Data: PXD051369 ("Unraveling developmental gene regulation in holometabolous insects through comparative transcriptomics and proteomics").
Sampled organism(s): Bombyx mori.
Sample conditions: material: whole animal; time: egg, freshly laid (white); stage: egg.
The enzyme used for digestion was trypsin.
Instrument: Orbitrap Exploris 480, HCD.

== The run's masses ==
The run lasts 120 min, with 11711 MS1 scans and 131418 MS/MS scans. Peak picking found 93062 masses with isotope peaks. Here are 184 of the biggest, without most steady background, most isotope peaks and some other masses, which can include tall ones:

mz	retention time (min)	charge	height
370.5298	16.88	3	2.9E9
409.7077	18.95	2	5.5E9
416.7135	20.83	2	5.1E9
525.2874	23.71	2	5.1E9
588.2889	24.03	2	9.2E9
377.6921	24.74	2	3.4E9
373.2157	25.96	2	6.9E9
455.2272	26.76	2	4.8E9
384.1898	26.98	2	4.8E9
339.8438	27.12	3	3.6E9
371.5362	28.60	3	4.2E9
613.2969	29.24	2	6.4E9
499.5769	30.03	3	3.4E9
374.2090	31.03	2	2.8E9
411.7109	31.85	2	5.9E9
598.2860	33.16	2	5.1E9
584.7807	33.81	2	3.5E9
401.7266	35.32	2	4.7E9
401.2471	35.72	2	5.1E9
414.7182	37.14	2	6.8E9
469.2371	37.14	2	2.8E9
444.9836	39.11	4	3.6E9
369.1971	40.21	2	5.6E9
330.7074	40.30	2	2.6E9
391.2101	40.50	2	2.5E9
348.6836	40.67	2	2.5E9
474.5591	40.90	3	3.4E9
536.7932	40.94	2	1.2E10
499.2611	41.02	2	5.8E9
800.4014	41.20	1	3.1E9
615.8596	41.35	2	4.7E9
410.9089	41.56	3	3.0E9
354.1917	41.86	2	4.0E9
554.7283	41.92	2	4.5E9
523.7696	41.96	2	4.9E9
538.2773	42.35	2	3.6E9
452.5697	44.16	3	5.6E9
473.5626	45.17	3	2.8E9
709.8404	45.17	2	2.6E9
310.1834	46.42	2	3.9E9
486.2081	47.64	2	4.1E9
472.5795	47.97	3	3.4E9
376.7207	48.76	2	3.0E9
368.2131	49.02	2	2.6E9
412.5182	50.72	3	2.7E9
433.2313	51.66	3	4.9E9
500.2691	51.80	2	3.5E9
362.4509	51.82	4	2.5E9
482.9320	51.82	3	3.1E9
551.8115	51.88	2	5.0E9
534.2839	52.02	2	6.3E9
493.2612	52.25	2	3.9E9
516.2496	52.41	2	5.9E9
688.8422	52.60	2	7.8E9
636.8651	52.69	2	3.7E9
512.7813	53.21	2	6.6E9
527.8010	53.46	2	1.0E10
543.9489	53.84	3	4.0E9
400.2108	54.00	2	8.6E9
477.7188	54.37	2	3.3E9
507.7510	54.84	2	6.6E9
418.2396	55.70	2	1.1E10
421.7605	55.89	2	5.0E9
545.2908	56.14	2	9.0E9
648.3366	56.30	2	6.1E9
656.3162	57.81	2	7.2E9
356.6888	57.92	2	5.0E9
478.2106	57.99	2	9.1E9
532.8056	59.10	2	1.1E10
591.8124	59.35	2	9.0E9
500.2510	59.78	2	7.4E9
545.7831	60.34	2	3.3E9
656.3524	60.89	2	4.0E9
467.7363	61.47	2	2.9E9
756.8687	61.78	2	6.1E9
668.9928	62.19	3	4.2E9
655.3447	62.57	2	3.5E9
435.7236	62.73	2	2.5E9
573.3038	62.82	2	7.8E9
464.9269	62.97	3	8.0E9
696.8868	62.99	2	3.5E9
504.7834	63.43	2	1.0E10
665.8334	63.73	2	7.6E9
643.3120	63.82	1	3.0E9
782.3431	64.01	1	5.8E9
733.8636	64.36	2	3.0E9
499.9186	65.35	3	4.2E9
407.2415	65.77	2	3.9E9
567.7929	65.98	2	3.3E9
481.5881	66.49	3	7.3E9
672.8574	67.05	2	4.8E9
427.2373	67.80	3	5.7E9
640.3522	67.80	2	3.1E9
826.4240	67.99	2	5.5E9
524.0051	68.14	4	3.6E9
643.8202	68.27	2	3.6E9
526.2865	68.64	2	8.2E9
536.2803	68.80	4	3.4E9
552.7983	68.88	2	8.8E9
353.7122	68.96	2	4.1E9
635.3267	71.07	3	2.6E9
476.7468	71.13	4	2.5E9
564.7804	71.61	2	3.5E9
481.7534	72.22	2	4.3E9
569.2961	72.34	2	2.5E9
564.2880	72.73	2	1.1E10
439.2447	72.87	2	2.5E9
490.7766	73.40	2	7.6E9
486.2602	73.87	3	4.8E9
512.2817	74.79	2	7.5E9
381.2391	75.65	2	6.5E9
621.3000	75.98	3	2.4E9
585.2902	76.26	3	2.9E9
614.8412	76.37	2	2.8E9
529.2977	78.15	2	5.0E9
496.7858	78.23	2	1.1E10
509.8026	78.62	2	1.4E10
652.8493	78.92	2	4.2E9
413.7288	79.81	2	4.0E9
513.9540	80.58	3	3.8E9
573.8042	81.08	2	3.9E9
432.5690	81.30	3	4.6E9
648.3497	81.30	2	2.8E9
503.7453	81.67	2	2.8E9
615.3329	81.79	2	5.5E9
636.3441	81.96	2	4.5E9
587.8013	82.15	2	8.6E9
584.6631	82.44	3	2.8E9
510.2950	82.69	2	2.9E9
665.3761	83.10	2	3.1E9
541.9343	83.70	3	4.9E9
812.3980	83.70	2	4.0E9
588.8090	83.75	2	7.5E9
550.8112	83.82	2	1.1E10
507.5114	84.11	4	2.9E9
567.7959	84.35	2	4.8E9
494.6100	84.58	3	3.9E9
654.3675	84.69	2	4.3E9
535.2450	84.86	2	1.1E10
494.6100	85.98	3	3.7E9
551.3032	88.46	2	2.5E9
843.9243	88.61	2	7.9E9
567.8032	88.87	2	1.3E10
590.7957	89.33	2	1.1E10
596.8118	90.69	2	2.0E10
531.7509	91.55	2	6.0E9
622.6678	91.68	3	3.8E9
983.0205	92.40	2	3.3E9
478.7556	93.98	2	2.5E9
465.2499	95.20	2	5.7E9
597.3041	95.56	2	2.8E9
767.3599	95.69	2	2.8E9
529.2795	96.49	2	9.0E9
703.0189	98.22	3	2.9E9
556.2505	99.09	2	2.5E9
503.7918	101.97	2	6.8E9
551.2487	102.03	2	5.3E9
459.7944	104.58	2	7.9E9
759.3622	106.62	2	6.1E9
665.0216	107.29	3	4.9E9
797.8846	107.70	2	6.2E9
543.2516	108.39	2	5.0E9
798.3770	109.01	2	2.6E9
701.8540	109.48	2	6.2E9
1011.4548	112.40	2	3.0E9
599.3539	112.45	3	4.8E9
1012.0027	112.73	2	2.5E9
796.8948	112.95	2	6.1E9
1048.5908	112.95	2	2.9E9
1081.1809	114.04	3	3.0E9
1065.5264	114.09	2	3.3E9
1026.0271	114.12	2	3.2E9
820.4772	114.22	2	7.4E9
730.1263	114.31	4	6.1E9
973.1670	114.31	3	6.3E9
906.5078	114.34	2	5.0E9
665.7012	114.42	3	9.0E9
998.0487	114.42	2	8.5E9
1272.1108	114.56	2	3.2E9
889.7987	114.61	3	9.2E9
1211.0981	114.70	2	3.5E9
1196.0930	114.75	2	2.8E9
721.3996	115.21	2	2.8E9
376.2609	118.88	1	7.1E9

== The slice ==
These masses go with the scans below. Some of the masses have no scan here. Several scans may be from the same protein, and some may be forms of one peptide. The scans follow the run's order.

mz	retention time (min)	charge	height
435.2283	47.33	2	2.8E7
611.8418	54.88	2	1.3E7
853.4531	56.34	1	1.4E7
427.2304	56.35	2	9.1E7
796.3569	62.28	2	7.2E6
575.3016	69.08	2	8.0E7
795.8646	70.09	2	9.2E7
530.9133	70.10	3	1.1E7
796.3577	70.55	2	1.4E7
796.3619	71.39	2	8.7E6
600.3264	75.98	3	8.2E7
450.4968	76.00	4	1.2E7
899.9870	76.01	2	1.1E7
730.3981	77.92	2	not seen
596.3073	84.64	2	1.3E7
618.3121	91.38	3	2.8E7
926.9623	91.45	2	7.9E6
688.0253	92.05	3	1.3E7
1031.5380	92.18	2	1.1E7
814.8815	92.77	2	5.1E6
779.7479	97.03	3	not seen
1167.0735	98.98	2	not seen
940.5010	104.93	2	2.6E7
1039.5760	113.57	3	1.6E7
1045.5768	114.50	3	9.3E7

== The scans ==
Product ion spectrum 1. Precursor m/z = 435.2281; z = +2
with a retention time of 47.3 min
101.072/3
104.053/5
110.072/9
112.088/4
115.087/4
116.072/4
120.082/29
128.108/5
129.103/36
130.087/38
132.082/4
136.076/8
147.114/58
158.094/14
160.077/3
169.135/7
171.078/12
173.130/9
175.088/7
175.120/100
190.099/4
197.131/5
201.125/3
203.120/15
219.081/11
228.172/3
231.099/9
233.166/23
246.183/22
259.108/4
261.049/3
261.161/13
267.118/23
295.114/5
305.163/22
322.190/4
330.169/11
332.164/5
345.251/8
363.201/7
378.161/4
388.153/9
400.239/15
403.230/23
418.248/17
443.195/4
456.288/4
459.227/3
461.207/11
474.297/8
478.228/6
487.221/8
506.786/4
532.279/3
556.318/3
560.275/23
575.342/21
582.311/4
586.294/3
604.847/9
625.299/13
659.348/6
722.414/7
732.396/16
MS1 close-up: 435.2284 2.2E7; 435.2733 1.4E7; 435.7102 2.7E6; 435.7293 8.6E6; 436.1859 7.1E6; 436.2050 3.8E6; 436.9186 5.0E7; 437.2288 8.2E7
Ions assigned: 147.114 y1 +K | 246.183 y2 +V | 345.251 y3 +V | 474.297 y4 +E | 575.342 y5 +T | 722.414 y6 +F | 295.114 b2 +M[Oxidation]F | 129.103 y1-H2O | 130.087 y1-NH3 | 228.172 y2-H2O | 456.288 y4-H2O | 332.164 b3-CH4SO | 461.207 b4-CH4SO | 560.275 b5-CH4SO | 659.348 b6-CH4SO | 267.118 a2 | 403.230 precursor-CH4SO(2+) | 330.169 internal-TEV | 104.053 Imm-M | 120.082 Imm-F
Putative IDs:
  M[Oxidation]FTEVVK [99%]
Protein: Antichymotrypsin-2 (P80034)

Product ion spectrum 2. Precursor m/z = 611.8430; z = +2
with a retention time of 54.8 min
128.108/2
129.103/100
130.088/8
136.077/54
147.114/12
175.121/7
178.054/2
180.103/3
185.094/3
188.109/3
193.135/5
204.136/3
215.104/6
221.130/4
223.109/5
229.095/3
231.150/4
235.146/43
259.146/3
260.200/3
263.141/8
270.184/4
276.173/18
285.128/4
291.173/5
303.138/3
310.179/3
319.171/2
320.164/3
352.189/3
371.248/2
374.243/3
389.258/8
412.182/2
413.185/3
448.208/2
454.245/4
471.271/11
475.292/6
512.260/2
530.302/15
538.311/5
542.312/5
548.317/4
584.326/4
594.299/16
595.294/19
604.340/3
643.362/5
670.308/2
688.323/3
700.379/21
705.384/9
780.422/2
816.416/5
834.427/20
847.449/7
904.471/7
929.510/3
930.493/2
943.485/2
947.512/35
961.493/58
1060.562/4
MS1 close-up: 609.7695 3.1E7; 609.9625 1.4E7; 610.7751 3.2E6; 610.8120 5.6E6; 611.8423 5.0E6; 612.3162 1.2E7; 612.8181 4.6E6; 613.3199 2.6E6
Ions assigned: 147.114 y1 +K | 260.200 y2 +L | 374.243 y3 +N | 475.292 y4 +T | 604.340 y5 +E | 705.384 y6 +T | 834.427 y7 +E | 947.512 y8 +I | 538.311 y9(2+) +K | 276.173 b2 +FK | 389.258 b3 +I | 310.179 b5(2+) +ET | 129.103 y1-H2O | 130.088 y1-NH3 | 816.416 y7-H2O | 929.510 y8-H2O | 930.493 y8-NH3 | 259.146 b2-NH3 | 371.248 b3-H2O
Putative IDs:
  FKIETETNLK [99%]
Protein: Antichymotrypsin-2 (P80034)
Probably mixed in: YVGGFGTAPQAR [z=2] - 175.121 y1 | 263.141 b2 | 320.164 b3 | 471.271 y4 | 542.312 y5 | 643.362 y6 | 700.379 y7 | 847.449 y8 | 904.471 y9 | 961.493 y10 | 1060.562 y11

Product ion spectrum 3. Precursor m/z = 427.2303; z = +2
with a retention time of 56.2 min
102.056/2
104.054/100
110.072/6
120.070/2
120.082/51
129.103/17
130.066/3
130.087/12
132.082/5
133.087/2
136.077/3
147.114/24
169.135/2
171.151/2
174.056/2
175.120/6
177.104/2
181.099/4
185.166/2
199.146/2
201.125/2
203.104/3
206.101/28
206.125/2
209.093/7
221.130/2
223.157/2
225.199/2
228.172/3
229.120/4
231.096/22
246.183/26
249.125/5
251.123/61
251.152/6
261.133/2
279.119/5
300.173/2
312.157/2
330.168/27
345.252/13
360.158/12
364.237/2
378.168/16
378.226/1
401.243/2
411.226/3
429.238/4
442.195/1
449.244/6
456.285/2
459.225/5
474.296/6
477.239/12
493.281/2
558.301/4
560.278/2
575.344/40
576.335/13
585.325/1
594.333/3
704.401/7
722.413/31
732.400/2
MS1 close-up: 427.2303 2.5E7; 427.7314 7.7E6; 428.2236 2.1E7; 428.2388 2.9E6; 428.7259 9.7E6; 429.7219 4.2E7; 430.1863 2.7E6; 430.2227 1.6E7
Against scan 1, the neutral mass is about 16.00 Da lighter. Recurring here: scan 1's y1, y2, y3, y4, y5 and y6. Shifted by that mass: scan 1's b2 to 279.119.
Ions assigned: 147.114 y1 +K | 246.183 y2 +V | 345.252 y3 +V | 474.296 y4 +E | 575.344 y5 +T | 722.413 y6 +F | 279.119 b2 +MF | 129.103 y1-H2O | 130.087 y1-NH3 | 228.172 y2-H2O | 456.285 y4-H2O | 704.401 y6-H2O | 251.123 a2 | 171.151 internal-VV-CO | 199.146 internal-VV | 201.125 internal-EV-CO | 221.130 internal-FT-CO | 229.120 internal-EV | 249.125 internal-FT | 312.157 internal-TEV-H2O | 330.168 internal-TEV | 360.158 internal-FTE-H2O | 378.168 internal-FTE | 429.238 internal-TEVV | 477.239 internal-FTEV | 102.056 Imm-E | 104.054 Imm-M | 120.082 Imm-F
Putative IDs:
  MFTEVVK [99%]
Protein: Antichymotrypsin-2 (P80034)

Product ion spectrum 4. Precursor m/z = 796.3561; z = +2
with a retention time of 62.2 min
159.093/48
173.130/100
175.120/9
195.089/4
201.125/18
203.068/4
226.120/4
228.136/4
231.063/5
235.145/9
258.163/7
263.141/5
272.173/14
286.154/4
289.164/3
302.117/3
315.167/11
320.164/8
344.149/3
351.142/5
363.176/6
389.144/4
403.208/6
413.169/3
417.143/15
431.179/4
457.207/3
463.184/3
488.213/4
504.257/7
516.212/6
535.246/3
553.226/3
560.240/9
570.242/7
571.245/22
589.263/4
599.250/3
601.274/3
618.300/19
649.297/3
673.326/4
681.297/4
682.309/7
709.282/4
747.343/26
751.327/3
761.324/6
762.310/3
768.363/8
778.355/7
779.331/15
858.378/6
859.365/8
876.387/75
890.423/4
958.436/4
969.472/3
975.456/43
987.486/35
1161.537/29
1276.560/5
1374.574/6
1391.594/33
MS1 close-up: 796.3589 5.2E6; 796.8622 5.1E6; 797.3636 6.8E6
Ions assigned: 175.120 y1 +R | 289.164 y2 +N | 403.208 y3 +N | 504.257 y4 +T | 618.300 y5 +N | 747.343 y6 +E | 876.387 y7 +E | 975.456 y8 +V | 1161.537 y9 +W | 1276.560 y10 +D | 1391.594 y11 +N[Deamidated] | 201.125 b2 +SI | 431.179 b4 +N[Deamidated]D | 601.274 y5-NH3 | 858.378 y7-H2O | 859.365 y7-NH3 | 958.436 y8-NH3 | 1374.574 y11-NH3 | 413.169 b4-H2O | 599.250 b5-H2O | 173.130 a2 | 203.068 internal-N[Deamidated]D-CO | 231.063 internal-N[Deamidated]D | 302.117 internal-DW | 344.149 internal-IN[Deamidated]D | 417.143 internal-N[Deamidated]DW | 516.212 internal-N[Deamidated]DWV | 159.093 Imm-W
Putative IDs:
  SIN[Deamidated]DWVEENTNNR [98%]
Protein: Antichymotrypsin-2 (P80034)

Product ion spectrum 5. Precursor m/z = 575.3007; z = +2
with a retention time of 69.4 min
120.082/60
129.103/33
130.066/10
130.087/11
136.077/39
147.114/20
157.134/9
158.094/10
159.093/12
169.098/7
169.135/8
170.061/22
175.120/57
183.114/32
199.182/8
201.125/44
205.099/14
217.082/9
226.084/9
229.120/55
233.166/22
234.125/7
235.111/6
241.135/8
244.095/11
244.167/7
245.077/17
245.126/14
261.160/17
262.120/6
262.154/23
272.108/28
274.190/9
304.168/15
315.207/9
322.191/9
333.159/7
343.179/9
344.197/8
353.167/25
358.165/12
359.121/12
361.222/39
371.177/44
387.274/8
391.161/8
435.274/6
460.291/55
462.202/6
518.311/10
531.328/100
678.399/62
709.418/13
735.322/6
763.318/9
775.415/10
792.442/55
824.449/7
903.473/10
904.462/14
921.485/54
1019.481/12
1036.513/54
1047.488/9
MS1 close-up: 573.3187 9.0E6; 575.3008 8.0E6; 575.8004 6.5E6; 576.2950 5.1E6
Ions assigned: 175.120 y1 +R | 262.154 y2 +S | 361.222 y3 +V | 460.291 y4 +V | 531.328 y5 +A | 678.399 y6 +F | 792.442 y7 +N | 921.485 y8 +E | 1036.513 y9 +D | 229.120 b2 +LD | 358.165 b3 +E | 158.094 y1-NH3 | 245.126 y2-NH3 | 344.197 y3-NH3 | 775.415 y7-NH3 | 903.473 y8-H2O | 904.462 y8-NH3 | 1019.481 y9-NH3 | 201.125 a2 | 217.082 internal-DE-CO | 226.084 internal-EN-H2O | 234.125 internal-NF-CO | 244.095 internal-EN | 245.077 internal-DE | 262.120 internal-NF | 333.159 internal-NFA | 359.121 internal-DEN | 391.161 internal-ENF | 462.202 internal-ENFA | 120.082 Imm-F
Putative IDs:
  LDENFAVVSR [99%]
Protein: Antichymotrypsin-2 (P80034)

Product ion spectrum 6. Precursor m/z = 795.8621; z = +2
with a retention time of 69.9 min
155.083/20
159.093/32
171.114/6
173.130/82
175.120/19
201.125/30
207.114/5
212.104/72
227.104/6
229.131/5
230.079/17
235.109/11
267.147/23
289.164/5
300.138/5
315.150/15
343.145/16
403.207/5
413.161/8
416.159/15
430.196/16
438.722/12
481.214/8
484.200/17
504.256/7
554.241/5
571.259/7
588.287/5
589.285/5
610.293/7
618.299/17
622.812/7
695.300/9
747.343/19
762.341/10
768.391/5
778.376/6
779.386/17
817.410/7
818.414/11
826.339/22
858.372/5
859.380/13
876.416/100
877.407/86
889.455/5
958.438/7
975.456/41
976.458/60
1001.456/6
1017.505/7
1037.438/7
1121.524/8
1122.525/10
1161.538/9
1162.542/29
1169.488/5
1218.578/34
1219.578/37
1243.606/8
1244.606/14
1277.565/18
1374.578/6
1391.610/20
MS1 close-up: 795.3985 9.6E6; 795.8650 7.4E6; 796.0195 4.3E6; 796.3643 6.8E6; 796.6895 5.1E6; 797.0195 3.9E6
Relative to scan 4, this peptide measures about 0.99 Da lighter. Recurring here: that scan's y1, y2, y3, y4, y5, y6, y8 and y9. Shifted by that mass: scan 4's b4 to 430.196.
Ions assigned: 175.120 y1 +R | 289.164 y2 +N | 403.207 y3 +N | 504.256 y4 +T | 618.299 y5 +N | 747.343 y6 +E | 975.456 y8 +VE | 1161.538 y9 +W | 201.125 b2 +SI | 430.196 b4 +ND | 858.372 y7-H2O | 958.438 y8-NH3 | 173.130 a2 | 416.159 internal-NDW | 159.093 Imm-W
Putative IDs:
  SINDWVEENTNNR [99%]
Protein: Antichymotrypsin-2 (P80034)
Probably mixed in: M[Oxidation]HGAAPGGMPGGMPGGMPGGYQQAR [z=3] - 413.161 b4 | 484.200 b5 | 695.300 b8 | 779.386 y7 | 826.339 b9 | 1037.438 b12 | 1121.524 y11 | 1218.578 y12

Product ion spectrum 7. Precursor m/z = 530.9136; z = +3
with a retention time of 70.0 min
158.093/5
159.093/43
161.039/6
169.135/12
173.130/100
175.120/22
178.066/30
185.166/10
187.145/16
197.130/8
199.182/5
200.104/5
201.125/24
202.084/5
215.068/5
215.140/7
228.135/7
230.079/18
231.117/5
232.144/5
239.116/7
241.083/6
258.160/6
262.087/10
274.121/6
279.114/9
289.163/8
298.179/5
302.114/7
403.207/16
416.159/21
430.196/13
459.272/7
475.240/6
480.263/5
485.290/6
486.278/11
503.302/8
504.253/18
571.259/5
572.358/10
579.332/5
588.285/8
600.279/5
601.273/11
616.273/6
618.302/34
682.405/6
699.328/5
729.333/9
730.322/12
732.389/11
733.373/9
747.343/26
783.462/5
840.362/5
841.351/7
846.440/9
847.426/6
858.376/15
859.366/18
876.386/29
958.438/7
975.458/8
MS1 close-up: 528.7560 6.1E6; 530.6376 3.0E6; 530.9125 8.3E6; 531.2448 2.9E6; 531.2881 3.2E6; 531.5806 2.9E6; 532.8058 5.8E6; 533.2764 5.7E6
Same neutral mass as scan 6, at another charge and at about the same time. Recurring here: scan 6's b4, y1, y2, y3, y4, y5, y6 and y8.
Ions assigned: 175.120 y1 +R | 289.163 y2 +N | 403.207 y3 +N | 504.253 y4 +T | 618.302 y5 +N | 747.343 y6 +E | 876.386 y7 +E | 975.458 y8 +V | 201.125 b2 +SI | 430.196 b4 +ND | 616.273 b5 +W | 158.093 y1-NH3 | 601.273 y5-NH3 | 729.333 y6-H2O | 730.322 y6-NH3 | 858.376 y7-H2O | 859.366 y7-NH3 | 958.438 y8-NH3 | 173.130 a2 | 588.285 a5 | 202.084 internal-ND-CO | 228.135 internal-IN | 230.079 internal-ND | 274.121 internal-DW-CO | 302.114 internal-DW | 416.159 internal-NDW | 159.093 Imm-W
Putative IDs:
  SINDWVEENTNNR [99%]
Protein: Antichymotrypsin-2 (P80034)

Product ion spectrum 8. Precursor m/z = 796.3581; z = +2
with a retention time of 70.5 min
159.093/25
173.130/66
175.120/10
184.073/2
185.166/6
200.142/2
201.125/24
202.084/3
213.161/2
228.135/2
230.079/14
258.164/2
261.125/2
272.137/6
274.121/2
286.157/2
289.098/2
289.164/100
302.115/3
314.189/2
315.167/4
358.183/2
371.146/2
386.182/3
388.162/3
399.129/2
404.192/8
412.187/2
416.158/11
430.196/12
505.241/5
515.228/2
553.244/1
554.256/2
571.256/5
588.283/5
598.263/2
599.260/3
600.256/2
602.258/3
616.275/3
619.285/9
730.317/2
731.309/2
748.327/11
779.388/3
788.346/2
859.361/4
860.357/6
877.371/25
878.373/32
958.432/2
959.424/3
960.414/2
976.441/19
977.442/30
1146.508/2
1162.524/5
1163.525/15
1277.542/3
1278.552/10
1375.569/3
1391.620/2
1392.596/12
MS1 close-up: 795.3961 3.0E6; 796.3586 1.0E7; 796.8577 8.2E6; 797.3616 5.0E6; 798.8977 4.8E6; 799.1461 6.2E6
Same precursor as scan 4, but 8 min later. A modification may sit on another residue here, which would move the fragments between the two sites. Shared peaks include that scan's b2, y1 and y2.
Ions assigned: 175.120 y1 +R | 289.164 y2 +N | 404.192 y3 +N[Deamidated] | 505.241 y4 +T | 619.285 y5 +N | 748.327 y6 +E | 877.371 y7 +E | 976.441 y8 +V | 1162.524 y9 +W | 1277.542 y10 +D | 201.125 b2 +SI | 315.167 b3 +N | 430.196 b4 +D | 616.275 b5 +W | 272.137 y2-NH3 | 386.182 y3-H2O | 602.258 y5-NH3 | 730.317 y6-H2O | 859.361 y7-H2O | 958.432 y8-H2O | 412.187 b4-H2O | 598.263 b5-H2O | 173.130 a2 | 588.283 a5 | 200.142 internal-IN-CO | 202.084 internal-ND-CO | 228.135 internal-IN | 230.079 internal-ND | 258.164 internal-WV-CO | 274.121 internal-DW-CO | 286.157 internal-WV | 302.115 internal-DW | 416.158 internal-NDW | 515.228 internal-NDWV | 159.093 Imm-W
Putative IDs:
  SINDWVEENTN[Deamidated]NR [99%]
Protein: Antichymotrypsin-2 (P80034)

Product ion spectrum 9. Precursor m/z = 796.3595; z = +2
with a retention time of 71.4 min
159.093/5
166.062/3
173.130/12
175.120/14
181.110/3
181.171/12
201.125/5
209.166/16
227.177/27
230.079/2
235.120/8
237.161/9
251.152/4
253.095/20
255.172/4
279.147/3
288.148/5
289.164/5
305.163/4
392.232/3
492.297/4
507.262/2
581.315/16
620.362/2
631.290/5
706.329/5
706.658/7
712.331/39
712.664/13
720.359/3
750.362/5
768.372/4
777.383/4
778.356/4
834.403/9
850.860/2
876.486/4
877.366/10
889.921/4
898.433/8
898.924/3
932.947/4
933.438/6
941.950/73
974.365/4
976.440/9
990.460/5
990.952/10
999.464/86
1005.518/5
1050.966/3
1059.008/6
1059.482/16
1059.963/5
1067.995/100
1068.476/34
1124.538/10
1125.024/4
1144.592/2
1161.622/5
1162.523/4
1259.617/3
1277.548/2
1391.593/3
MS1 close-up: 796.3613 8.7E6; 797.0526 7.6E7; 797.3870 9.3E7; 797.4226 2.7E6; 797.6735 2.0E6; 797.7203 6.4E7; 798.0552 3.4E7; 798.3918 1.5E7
Ions assigned: 175.120 y1 +R | 289.164 y2 +N | 877.366 y7 | 976.440 y8 +V | 1162.523 y9 +W | 1277.548 y10 +D | 1391.593 y11 +N | 201.125 b2 +SI | 173.130 a2 | 159.093 Imm-W
Putative IDs:
  SINDWVEEN[Deamidated]TNNR [40%]
  SINDWVEENTN[Deamidated]NR [25%]
  SINDWVEENTNN[Deamidated]R [5%]
Positional isomers that this scan does not fully resolve.
Protein: Antichymotrypsin-2 (P80034), if the peptide is right

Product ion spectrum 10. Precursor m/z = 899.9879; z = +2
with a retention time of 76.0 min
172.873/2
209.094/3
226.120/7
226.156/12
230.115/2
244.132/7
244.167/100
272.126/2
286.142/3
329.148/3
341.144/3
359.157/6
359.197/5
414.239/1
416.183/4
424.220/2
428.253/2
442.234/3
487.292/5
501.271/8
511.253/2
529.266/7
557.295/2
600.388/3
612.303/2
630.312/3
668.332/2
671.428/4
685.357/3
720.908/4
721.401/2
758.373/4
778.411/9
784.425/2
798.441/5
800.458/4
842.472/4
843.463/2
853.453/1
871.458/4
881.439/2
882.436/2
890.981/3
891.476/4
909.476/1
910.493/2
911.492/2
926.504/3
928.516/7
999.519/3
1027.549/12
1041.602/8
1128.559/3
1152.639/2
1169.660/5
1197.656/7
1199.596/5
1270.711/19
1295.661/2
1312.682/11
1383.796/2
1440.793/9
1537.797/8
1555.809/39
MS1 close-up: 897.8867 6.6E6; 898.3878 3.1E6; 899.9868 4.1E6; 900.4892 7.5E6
Ions assigned: 244.167 y2 +PK | 359.197 y3 +D | 487.292 y4 +K | 800.458 y7 +EAL | 928.516 y8 +Q | 1041.602 y9 +L | 1169.660 y10 +Q | 1270.711 y11 +T | 1383.796 y12 +I | 720.908 y13(2+) +G | 842.472 y15(2+) +KD | 244.132 b2 +DK | 359.157 b3 +D | 416.183 b4 +G | 529.266 b5 +I | 630.312 b6 +T | 758.373 b7 +Q | 871.458 b8 +L | 999.519 b9 +Q | 1128.559 b10 +E | 1199.596 b11 +A | 1312.682 b12 +L | 1440.793 b13 +K | 1555.809 b14 +D | 778.411 b14(2+) | 226.156 y2-H2O | 911.492 y8-NH3 | 1152.639 y10-NH3 | 226.120 b2-H2O | 341.144 b3-H2O | 511.253 b5-H2O | 612.303 b6-H2O | 853.453 b8-H2O | 1295.661 b12-NH3 | 1537.797 b14-H2O | 501.271 a5 | 843.463 a8 | 890.981 precursor-H2O(2+) | 891.476 precursor-NH3(2+) | 230.115 internal-TQ | 286.142 internal-DGI | 329.148 internal-QEA | 414.239 internal-KDGI | 428.253 internal-ALKD | 442.234 internal-LQEA
Putative IDs:
  DKDGITQLQEALKDPK [99%]
Protein: Antichymotrypsin-2 (P80034)

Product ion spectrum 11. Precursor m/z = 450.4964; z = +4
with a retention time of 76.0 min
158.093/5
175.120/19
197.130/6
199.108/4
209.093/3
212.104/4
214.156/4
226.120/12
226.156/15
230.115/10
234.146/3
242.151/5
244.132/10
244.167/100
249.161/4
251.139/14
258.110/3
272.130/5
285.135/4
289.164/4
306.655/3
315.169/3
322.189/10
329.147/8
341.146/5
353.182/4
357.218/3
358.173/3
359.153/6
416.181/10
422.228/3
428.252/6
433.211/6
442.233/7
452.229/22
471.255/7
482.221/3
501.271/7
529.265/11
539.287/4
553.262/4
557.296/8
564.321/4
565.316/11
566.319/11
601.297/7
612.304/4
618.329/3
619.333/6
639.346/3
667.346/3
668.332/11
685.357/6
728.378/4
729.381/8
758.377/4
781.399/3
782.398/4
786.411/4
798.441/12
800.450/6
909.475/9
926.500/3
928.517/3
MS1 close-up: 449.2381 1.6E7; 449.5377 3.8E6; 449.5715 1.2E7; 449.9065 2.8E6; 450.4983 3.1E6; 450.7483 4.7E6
The same neutral mass as scan 10, in a different charge state and at about the same time. Recurring here: scan 10's b2, b3, b4, b5, b7, y2, y7 and y8.
Ions assigned: 244.167 y2 +PK | 800.450 y7 | 928.517 y8 +Q | 244.132 b2 +DK | 359.153 b3 +D | 416.181 b4 +G | 529.265 b5 +I | 758.377 b7 +TQ | 226.156 y2-H2O | 226.120 b2-H2O | 341.146 b3-H2O | 612.304 b6-H2O | 306.655 b6-H2O(2+) | 501.271 a5 | 329.147 internal-QEA | 357.218 internal-LKD | 428.252 internal-ALKD | 442.233 internal-LQEA
Putative IDs:
  DKDGITQLQEALKDPK [99%]
Protein: Antichymotrypsin-2 (P80034)

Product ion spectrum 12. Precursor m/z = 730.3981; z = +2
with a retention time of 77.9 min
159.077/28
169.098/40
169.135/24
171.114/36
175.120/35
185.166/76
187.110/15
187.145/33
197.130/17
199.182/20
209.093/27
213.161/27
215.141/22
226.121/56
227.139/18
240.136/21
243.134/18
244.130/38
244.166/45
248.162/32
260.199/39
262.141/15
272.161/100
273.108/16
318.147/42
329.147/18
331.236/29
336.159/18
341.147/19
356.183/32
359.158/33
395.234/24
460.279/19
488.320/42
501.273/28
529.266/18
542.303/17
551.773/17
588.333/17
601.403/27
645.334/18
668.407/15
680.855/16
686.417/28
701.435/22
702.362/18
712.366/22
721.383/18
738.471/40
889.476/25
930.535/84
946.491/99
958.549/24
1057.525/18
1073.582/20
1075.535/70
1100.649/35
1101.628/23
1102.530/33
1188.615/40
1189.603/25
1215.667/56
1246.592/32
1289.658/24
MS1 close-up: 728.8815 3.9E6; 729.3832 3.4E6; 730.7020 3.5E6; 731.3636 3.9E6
Ions assigned: 260.199 y2 +LK | 331.236 y3 +A | 460.279 y4 +E | 588.333 y5 +Q | 930.535 y8 +TQL | 1100.649 y10 +GI | 1215.667 y11 +D | 244.130 b2 +DK | 359.158 b3 +D | 529.266 b5 +GI | 226.121 b2-H2O | 341.147 b3-H2O | 501.273 a5 | 721.383 precursor-NH3(2+) | 272.161 internal-GIT | 329.147 internal-QEA
Putative IDs:
  DKDGITQLQEALK picked at isotope +1 [99%]
Protein: Antichymotrypsin-2 (P80034)

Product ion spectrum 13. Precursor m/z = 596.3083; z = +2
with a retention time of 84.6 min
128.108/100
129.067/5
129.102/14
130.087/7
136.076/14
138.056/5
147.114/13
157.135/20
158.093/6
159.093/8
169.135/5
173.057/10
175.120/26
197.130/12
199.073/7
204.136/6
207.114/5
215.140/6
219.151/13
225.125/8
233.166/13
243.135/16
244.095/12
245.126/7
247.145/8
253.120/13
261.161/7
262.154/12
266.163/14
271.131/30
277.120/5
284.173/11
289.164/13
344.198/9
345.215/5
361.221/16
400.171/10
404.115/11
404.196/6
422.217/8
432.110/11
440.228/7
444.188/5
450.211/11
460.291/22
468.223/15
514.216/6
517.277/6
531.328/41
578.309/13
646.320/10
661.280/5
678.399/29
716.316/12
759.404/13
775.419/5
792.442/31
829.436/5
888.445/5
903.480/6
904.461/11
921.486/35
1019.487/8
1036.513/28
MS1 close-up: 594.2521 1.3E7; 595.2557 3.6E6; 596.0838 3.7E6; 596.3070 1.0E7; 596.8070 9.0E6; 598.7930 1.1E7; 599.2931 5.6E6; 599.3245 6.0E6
Compared with scan 5, the neutral mass is about 42.02 Da heavier. Shared peaks include that scan's y2, y3, y4, y5, y6, y7, y8 and y9. Moved by the same mass: that scan's b2 to 271.131, b3 to 400.171.
Ions assigned: 175.120 y1 +R | 262.154 y2 +S | 361.221 y3 +V | 460.291 y4 +V | 531.328 y5 +A | 678.399 y6 +F | 792.442 y7 +N | 921.486 y8 +E | 1036.513 y9 +D | 271.131 b2 +[Acetyl]-LD | 400.171 b3 +E | 514.216 b4 +N | 158.093 y1-NH3 | 245.126 y2-NH3 | 344.198 y3-NH3 | 775.419 y7-NH3 | 903.480 y8-H2O | 904.461 y8-NH3 | 1019.487 y9-NH3 | 253.120 b2-H2O | 128.108 a1 | 243.135 a2 | 244.095 internal-EN
Putative IDs:
  [Acetyl]-LDENFAVVSR [85%]
Protein: Antichymotrypsin-2 (P80034)

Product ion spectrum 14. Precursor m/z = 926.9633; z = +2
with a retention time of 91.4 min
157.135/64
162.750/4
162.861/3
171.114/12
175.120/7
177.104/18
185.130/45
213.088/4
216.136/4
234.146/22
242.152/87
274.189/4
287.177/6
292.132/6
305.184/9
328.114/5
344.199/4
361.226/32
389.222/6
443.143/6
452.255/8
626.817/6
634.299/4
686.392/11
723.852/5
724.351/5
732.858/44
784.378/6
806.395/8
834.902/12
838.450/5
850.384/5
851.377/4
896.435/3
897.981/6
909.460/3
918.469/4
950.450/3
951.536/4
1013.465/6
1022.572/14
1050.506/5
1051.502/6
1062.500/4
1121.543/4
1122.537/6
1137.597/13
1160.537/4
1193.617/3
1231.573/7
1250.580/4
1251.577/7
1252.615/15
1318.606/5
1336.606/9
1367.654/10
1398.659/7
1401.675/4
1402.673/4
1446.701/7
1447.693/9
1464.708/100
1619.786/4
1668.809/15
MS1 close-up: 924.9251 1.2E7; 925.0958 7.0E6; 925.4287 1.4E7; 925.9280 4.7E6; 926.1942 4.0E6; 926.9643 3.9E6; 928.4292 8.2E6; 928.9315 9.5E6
Ions assigned: 234.146 y2 +SK | 305.184 y3 +A | 452.255 y4 +F | 838.450 y7 +RTE | 951.536 y8 +I | 1022.572 y9 +A | 1137.597 y10 +D | 626.817 y11(2+) +D | 1367.654 y12 +D | 1464.708 y13 +P | 732.858 y13(2+) | 806.395 y14(2+) +F | 1668.809 y15 +G | 834.902 y15(2+) | 185.130 b2 +AI | 242.152 b3 +G | 389.222 b4 +F | 1401.675 b13 | 1619.786 b15 +FA | 216.136 y2-H2O | 287.177 y3-H2O | 1446.701 y13-H2O | 1447.693 y13-NH3 | 723.852 y13-H2O(2+) | 724.351 y13-NH3(2+) | 157.135 a2 | 361.226 a4 | 171.114 internal-IG | 213.088 internal-PD | 328.114 internal-PDD | 443.143 internal-PDDD | 1402.673 b13 13C
Putative IDs:
  AIGFPDDDAIRTEFASK [99%]
Protein: Antichymotrypsin-2 (P80034)

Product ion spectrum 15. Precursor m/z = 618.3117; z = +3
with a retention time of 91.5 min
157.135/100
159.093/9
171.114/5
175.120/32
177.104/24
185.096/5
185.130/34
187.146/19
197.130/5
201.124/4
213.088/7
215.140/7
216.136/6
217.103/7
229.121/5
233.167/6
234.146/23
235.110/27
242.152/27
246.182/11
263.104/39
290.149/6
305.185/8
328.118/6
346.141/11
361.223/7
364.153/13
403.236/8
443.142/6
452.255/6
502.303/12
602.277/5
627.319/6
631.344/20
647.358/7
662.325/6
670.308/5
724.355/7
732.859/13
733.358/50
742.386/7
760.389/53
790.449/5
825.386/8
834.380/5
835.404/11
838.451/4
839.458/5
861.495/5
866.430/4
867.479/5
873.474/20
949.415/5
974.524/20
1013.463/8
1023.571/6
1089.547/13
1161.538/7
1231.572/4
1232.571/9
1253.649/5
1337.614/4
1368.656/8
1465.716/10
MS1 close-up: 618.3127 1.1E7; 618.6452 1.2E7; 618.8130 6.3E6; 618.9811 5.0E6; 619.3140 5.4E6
Same neutral mass as scan 14, in a different charge state and at about the same time. Recurring here: that scan's b2, b3, y2, y3, y4, y7 and y13(2+).
Ions assigned: 234.146 y2 +SK | 305.185 y3 +A | 452.255 y4 +F | 838.451 y7 +RTE | 732.859 y13(2+) | 185.130 b2 +AI | 242.152 b3 +G | 216.136 y2-H2O | 157.135 a2 | 328.118 internal-PDD | 443.142 internal-PDDD
Putative IDs:
  AIGFPDDDAIRTEFASK [90%]
Protein: Antichymotrypsin-2 (P80034)
Probably mixed in: FDTLEEVIDR [z=2] - 175.120 y1 | 263.104 b2 | 290.149 y2 | 364.153 b3 | 403.236 y3 | 502.303 y4 | 631.344 y5 | 760.389 y6 | 873.474 y7 | 974.524 y8 | 1089.547 y9

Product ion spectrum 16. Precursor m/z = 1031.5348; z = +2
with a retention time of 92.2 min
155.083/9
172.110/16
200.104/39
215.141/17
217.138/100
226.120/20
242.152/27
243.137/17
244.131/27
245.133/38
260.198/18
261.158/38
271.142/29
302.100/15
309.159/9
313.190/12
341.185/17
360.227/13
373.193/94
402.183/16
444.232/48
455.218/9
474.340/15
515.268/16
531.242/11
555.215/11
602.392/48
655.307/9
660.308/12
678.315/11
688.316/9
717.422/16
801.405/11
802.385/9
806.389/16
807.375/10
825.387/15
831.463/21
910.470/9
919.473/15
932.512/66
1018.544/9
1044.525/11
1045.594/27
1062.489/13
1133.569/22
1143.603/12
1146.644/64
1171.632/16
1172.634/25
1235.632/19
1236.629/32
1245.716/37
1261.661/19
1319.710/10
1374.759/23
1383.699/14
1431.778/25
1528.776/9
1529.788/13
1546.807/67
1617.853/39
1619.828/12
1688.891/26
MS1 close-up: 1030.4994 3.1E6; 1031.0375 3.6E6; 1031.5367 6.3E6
Ions assigned: 261.158 y2 +NK | 360.227 y3 +V | 806.389 y7 | 919.473 y8 +L | 1018.544 y9 +V | 1133.569 y10 +D | 1261.661 y11 +K | 1374.759 y12 +L | 910.470 y16(2+) | 243.137 b2 +IE | 688.316 b6 | 801.405 b7 +L | 1044.525 b9 +KD | 1143.603 b10 +V | 244.131 y2-NH3 | 455.218 b4-H2O | 215.141 a2
Putative IDs:
  IETETNLKDVLSNMNVNK [99%]
Protein: Antichymotrypsin-2 (P80034)
Probably mixed in: GEDKTFFPEEVSSM[Oxidation]VLTK [z=2] - 302.100 b3 | 531.242 b5 | 678.315 b6 | 825.387 b7 | 1235.632 y11

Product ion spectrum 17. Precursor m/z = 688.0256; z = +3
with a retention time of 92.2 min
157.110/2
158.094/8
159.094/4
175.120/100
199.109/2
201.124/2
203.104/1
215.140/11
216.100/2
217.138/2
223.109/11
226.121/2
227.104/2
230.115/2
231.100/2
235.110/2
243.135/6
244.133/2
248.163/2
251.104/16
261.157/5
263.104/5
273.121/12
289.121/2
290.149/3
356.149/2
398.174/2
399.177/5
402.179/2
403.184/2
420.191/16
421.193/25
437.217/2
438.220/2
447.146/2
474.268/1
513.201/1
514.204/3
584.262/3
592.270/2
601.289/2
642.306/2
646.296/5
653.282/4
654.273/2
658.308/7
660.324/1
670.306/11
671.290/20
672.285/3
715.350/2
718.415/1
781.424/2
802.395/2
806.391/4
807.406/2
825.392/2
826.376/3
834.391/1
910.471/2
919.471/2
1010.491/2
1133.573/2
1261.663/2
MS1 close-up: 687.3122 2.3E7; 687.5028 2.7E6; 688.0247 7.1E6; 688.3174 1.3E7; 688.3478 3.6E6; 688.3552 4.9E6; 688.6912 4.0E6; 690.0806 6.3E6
Same neutral mass as scan 16, in a different charge state and at about the same time. Recurring here: scan 16's b2, y2, y7, y8, y10, y11 and y16(2+).
Ions assigned: 261.157 y2 +NK | 474.268 y4 +NV | 806.391 y7 +SNM | 919.471 y8 +L | 1133.573 y10 +DV | 1261.663 y11 +K | 910.471 y16(2+) | 243.135 b2 +IE | 244.133 y2-NH3 | 670.306 b6-H2O | 671.290 b6-NH3 | 215.140 a2
Putative IDs:
  IETETNLKDVLSNMNVNK [90%]
Protein: Antichymotrypsin-2 (P80034)

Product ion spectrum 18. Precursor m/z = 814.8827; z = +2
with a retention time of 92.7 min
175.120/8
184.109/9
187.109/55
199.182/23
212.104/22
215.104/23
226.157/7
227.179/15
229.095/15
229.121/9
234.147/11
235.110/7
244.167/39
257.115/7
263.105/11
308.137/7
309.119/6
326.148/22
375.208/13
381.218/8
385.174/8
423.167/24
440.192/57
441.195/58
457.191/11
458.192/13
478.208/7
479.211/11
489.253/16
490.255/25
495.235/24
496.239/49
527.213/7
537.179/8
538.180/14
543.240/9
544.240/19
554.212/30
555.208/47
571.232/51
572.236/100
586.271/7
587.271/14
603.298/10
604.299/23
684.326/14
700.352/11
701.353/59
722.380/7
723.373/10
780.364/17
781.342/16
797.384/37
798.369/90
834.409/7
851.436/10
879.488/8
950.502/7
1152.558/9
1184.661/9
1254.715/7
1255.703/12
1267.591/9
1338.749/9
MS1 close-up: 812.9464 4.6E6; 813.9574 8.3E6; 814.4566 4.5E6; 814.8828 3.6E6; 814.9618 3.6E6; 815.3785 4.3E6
Ions assigned: 234.147 y2 +SK | 381.218 y3 +F | 496.239 y4 +D | 723.373 y6 +NI | 851.436 y7 +Q | 950.502 y8 +V | 1152.558 y10 +SD | 1267.591 y11 +N[Deamidated] | 215.104 b2 +DV | 834.409 y7-NH3 | 187.109 a2
Putative IDs:
  DVFN[Deamidated]SDVQNIDFSK [95%]
Protein: Antichymotrypsin-2 (P80034)

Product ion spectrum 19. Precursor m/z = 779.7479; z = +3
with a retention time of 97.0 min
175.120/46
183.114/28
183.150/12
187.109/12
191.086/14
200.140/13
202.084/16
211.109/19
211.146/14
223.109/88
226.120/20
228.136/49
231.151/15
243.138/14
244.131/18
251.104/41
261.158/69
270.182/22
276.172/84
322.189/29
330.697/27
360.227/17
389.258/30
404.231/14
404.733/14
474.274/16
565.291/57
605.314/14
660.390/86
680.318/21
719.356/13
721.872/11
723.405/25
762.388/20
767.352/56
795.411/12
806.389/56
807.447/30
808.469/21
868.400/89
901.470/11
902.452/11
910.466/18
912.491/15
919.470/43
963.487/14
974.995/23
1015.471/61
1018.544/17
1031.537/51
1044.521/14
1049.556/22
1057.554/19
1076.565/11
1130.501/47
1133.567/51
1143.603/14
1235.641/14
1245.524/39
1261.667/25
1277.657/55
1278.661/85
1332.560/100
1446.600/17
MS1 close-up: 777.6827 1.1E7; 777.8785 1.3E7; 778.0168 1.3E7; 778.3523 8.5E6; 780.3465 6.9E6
Against scan 16, the neutral mass is about 275.17 Da heavier. The peaks in common include that scan's y2, y3, y7, y8, y9, y10, y11 and y16(2+). Shifted by that mass: that scan's b6 to 963.487 (b8 here), b7 to 1076.565 (b9 here).
Ions assigned: 261.158 y2 +NK | 360.227 y3 +V | 474.274 y4 +N | 605.314 y5 +M | 719.356 y6 +N | 806.389 y7 +S | 919.470 y8 +L | 1018.544 y9 +V | 1133.567 y10 +D | 1261.667 y11 +K | 910.466 y16(2+) | 974.995 y17(2+) +E | 1031.537 y18(2+) +I | 276.172 b2 +FK | 389.258 b3 +I | 963.487 b8 | 1076.565 b9 +L | 244.131 y2-NH3 | 901.470 y8-H2O | 902.452 y8-NH3
Putative IDs:
  FKIETETNLKDVLSNMNVNK [99%]
Protein: Antichymotrypsin-2 (P80034)
Probably mixed in: LNSDDFTSDGWFR [z=2] - 175.120 y1 | 228.136 b2 | 322.189 y2 | 565.291 y4 | 680.318 y5 | 767.352 y6 | 868.400 y7 | 1015.471 y8 | 1130.501 y9 | 1245.524 y10 | 1332.560 y11 | 1446.600 y12

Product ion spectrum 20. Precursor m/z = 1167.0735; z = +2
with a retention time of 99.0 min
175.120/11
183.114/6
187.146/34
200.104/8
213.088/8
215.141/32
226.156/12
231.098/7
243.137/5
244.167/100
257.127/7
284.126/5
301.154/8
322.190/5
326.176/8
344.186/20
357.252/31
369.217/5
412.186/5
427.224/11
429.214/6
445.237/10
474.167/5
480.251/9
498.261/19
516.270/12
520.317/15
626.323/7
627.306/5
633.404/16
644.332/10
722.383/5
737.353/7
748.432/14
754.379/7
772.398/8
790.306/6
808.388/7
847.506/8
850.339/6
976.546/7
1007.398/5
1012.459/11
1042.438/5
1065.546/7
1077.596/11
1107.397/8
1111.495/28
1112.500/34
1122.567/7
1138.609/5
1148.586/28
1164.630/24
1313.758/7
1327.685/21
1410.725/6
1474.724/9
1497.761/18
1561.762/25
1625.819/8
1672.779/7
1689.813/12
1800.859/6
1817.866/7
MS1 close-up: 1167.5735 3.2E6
Ions assigned: 244.167 y2 +PK | 357.252 y3 +L | 520.317 y4 +Y | 633.404 y5 +L | 748.432 y6 +D | 847.506 y7 +V | 976.546 y8 +E | 1077.596 y9 +T | 1164.630 y10 +S | 1327.685 y11 +Y | 1474.724 y12 +M[Oxidation] | 1561.762 y13 +S | 1689.813 y14 +Q | 1817.866 y15 +Q | 215.141 b2 +TL | 344.186 b3 +E | 445.237 b4 +T | 516.270 b5 +A | 644.332 b6 +Q | 772.398 b7 +Q | 226.156 y2-H2O | 1410.725 y12-CH4SO | 1497.761 y13-CH4SO | 1625.819 y14-CH4SO | 1672.779 y14-NH3 | 1800.859 y15-NH3 | 326.176 b3-H2O | 427.224 b4-H2O | 498.261 b5-H2O | 626.323 b6-H2O | 627.306 b6-NH3 | 754.379 b7-H2O | 187.146 a2 | 200.104 internal-AQ | 213.088 internal-ET-H2O | 231.098 internal-ET | 243.137 internal-LE | 257.127 internal-QQ | 301.154 internal-TAQ | 429.214 internal-TAQQ
Putative IDs:
  TLETAQQSM[Oxidation]YSTEVDLYLPK [99%]
Protein: Antichymotrypsin-2 (P80034)

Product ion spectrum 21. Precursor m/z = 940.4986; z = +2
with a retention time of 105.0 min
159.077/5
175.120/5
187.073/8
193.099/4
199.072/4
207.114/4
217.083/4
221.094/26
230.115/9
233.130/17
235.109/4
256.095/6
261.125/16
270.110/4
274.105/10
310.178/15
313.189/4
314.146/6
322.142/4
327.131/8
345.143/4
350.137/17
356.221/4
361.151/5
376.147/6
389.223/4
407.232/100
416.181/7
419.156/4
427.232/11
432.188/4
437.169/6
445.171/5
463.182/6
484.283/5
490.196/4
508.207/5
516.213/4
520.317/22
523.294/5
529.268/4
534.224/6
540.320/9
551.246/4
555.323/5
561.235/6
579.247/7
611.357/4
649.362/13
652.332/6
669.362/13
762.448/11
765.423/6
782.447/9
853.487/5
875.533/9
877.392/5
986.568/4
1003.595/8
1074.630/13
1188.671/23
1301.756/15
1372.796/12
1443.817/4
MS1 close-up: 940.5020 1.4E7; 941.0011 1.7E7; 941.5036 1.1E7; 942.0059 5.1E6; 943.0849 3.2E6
Ions assigned: 310.178 y2 +YK | 407.232 y3 +P | 520.317 y4 +I | 649.362 y5 +E | 762.448 y6 +I | 875.533 y7 +L | 1003.595 y8 +Q | 1074.630 y9 +A | 1188.671 y10 +N | 1301.756 y11 +L | 1372.796 y12 +A | 1443.817 y13 +A | 221.094 b2 +YG | 350.137 b3 +E | 437.169 b4 +S | 508.207 b5 +A | 579.247 b6 +A | 389.223 y3-H2O | 986.568 y8-NH3 | 419.156 b4-H2O | 490.196 b5-H2O | 561.235 b6-H2O | 193.099 a2 | 322.142 a3 | 551.246 a6 | 159.077 internal-SA | 187.073 internal-GE | 199.072 internal-ES-H2O | 217.083 internal-ES | 230.115 internal-SAA | 233.130 internal-PY-CO | 256.095 internal-GES-H2O | 261.125 internal-PY | 274.105 internal-GES | 313.189 internal-AQL | 314.146 internal-NAQ | 345.143 internal-GESA | 356.221 internal-LIE | 427.232 internal-LNAQ | 484.283 internal-QLIE
Putative IDs:
  YGESAALNAQLIEIPYK [99%]
Protein: a variant or close relative of Antichymotrypsin-2 (P80034)

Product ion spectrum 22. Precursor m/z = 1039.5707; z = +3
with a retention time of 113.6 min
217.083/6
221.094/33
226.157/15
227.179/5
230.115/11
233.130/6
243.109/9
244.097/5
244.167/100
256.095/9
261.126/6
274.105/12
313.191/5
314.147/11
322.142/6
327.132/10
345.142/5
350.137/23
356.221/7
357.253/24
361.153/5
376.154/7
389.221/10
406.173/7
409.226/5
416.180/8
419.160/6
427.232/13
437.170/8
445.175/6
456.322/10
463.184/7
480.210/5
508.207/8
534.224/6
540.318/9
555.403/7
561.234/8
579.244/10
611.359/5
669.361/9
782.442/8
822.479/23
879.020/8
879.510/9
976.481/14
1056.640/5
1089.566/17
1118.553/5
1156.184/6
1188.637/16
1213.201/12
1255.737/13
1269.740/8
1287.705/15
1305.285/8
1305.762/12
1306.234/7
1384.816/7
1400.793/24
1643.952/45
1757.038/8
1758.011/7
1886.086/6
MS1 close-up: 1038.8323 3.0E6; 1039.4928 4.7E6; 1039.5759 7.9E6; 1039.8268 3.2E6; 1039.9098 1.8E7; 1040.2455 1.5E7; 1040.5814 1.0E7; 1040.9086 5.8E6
Compared with scan 21, the neutral mass is about 1236.71 Da heavier. The peaks in common include scan 21's b2, b3, b4, b5 and b6. Shifted by that mass: scan 21's y3 to 1643.952 (y15 here), y4 to 1757.038 (y16 here), y5 to 1886.086 (y17 here).
Ions assigned: 244.167 y2 +PK | 357.253 y3 +L | 456.322 y4 +V | 1255.737 y12 | 1643.952 y15 +PYK | 822.479 y15(2+) | 1757.038 y16 +I | 879.020 y16(2+) | 1886.086 y17 +E | 1156.184 y21(2+) | 1213.201 y22(2+) +N | 1269.740 y23(2+) +L | 221.094 b2 +YG | 350.137 b3 +E | 437.170 b4 +S | 508.207 b5 +A | 579.244 b6 +A | 1118.553 b11 | 226.157 y2-H2O | 419.160 b4-H2O | 561.234 b6-H2O | 322.142 a3 | 480.210 a5 | 217.083 internal-ES | 227.179 internal-LI | 230.115 internal-SAA | 233.130 internal-PY-CO | 256.095 internal-GES-H2O | 261.126 internal-PY | 274.105 internal-GES | 313.191 internal-AQL | 314.147 internal-NAQ | 345.142 internal-GESA | 356.221 internal-LIE | 389.221 internal-PYK | 427.232 internal-LNAQ
Putative IDs:
  YGESAALNAQLIEIPYKGDQSSLIVVLPK [99%]
Protein: a variant or close relative of Antichymotrypsin-2 (P80034)

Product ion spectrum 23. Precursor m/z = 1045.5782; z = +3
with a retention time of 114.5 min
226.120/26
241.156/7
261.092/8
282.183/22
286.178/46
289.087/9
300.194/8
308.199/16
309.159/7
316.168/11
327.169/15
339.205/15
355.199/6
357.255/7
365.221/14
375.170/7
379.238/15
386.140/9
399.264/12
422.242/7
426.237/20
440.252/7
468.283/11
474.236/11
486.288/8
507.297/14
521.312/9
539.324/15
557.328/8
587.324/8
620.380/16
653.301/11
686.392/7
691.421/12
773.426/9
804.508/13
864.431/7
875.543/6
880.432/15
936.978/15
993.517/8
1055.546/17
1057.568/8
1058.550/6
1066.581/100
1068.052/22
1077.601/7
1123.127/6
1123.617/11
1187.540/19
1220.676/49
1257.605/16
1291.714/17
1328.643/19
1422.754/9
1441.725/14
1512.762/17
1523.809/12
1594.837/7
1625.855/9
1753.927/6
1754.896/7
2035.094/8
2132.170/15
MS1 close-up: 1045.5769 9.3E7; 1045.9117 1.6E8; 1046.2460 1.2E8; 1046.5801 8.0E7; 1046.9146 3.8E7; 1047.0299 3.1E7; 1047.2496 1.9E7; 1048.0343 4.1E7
Ions assigned: 1055.546 y9 | 1257.605 y11 +SD | 1328.643 y12 +A | 1441.725 y13 +L | 1512.762 y14 +A | 1625.855 y15 +L | 1753.927 y16 +Q | 2035.094 y19 +PLA | 2132.170 y20 +P | 1066.581 y20(2+) | 1123.127 y21(2+) +L | 286.178 b3 +SVV | 399.264 b4 +L | 486.288 b5 +S | 557.328 b6 +A | 426.237 y7-H2O(2+) | 1057.568 y20-H2O(2+) | 468.283 b5-H2O | 539.324 b6-H2O | 686.392 b7-H2O | 773.426 b8-H2O | 282.183 internal-PLA | 300.194 internal-VLS | 308.199 internal-LPP | 379.238 internal-PPLA | 507.297 internal-PPLAQ | 620.380 internal-PPLAQL
Putative IDs:
  SVVLSAFSVLPPLAQLALASDGETHEELLK [90%]
Protein: a variant or close relative of Antichymotrypsin-2 (P80034)

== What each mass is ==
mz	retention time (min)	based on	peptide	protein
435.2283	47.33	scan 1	M[Oxidation]FTEVVK	Antichymotrypsin-2 (P80034)
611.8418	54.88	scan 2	FKIETETNLK	Antichymotrypsin-2 (P80034)
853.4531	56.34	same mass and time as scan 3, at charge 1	MFTEVVK	Antichymotrypsin-2 (P80034)
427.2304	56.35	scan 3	MFTEVVK	Antichymotrypsin-2 (P80034)
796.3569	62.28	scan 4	SIN[Deamidated]DWVEENTNNR	Antichymotrypsin-2 (P80034)
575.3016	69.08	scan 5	LDENFAVVSR	Antichymotrypsin-2 (P80034)
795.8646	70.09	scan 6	SINDWVEENTNNR	Antichymotrypsin-2 (P80034)
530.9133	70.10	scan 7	SINDWVEENTNNR	Antichymotrypsin-2 (P80034)
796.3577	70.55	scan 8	SINDWVEENTN[Deamidated]NR	Antichymotrypsin-2 (P80034)
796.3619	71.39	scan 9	SINDWVEEN[Deamidated]TNNR (only a guess)	Antichymotrypsin-2 (P80034), if the peptide is right
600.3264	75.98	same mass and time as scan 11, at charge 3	DKDGITQLQEALKDPK	Antichymotrypsin-2 (P80034)
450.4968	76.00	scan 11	DKDGITQLQEALKDPK	Antichymotrypsin-2 (P80034)
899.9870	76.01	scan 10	DKDGITQLQEALKDPK	Antichymotrypsin-2 (P80034)
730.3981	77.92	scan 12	DKDGITQLQEALK picked at isotope +1	Antichymotrypsin-2 (P80034)
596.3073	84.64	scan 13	[Acetyl]-LDENFAVVSR	Antichymotrypsin-2 (P80034)
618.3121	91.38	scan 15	AIGFPDDDAIRTEFASK	Antichymotrypsin-2 (P80034)
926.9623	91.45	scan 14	AIGFPDDDAIRTEFASK	Antichymotrypsin-2 (P80034)
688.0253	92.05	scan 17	IETETNLKDVLSNMNVNK	Antichymotrypsin-2 (P80034)
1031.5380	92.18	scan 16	IETETNLKDVLSNMNVNK	Antichymotrypsin-2 (P80034)
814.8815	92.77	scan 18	DVFN[Deamidated]SDVQNIDFSK	Antichymotrypsin-2 (P80034)
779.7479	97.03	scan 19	FKIETETNLKDVLSNMNVNK	Antichymotrypsin-2 (P80034)
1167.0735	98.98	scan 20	TLETAQQSM[Oxidation]YSTEVDLYLPK	Antichymotrypsin-2 (P80034)
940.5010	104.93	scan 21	YGESAALNAQLIEIPYK	a variant or close relative of Antichymotrypsin-2 (P80034)
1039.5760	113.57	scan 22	YGESAALNAQLIEIPYKGDQSSLIVVLPK	a variant or close relative of Antichymotrypsin-2 (P80034)
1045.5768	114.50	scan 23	SVVLSAFSVLPPLAQLALASDGETHEELLK	a variant or close relative of Antichymotrypsin-2 (P80034)

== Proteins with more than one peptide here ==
- Scans 1, 2, 3, 4, 5, 6, 7, 8, 10, 11, 12, 13, 14, 15, 16, 17, 18, 19, 20, 21, 22 and 23: 14 peptides of Antichymotrypsin-2 (P80034) or of its close relatives. Scan 9 may belong here too.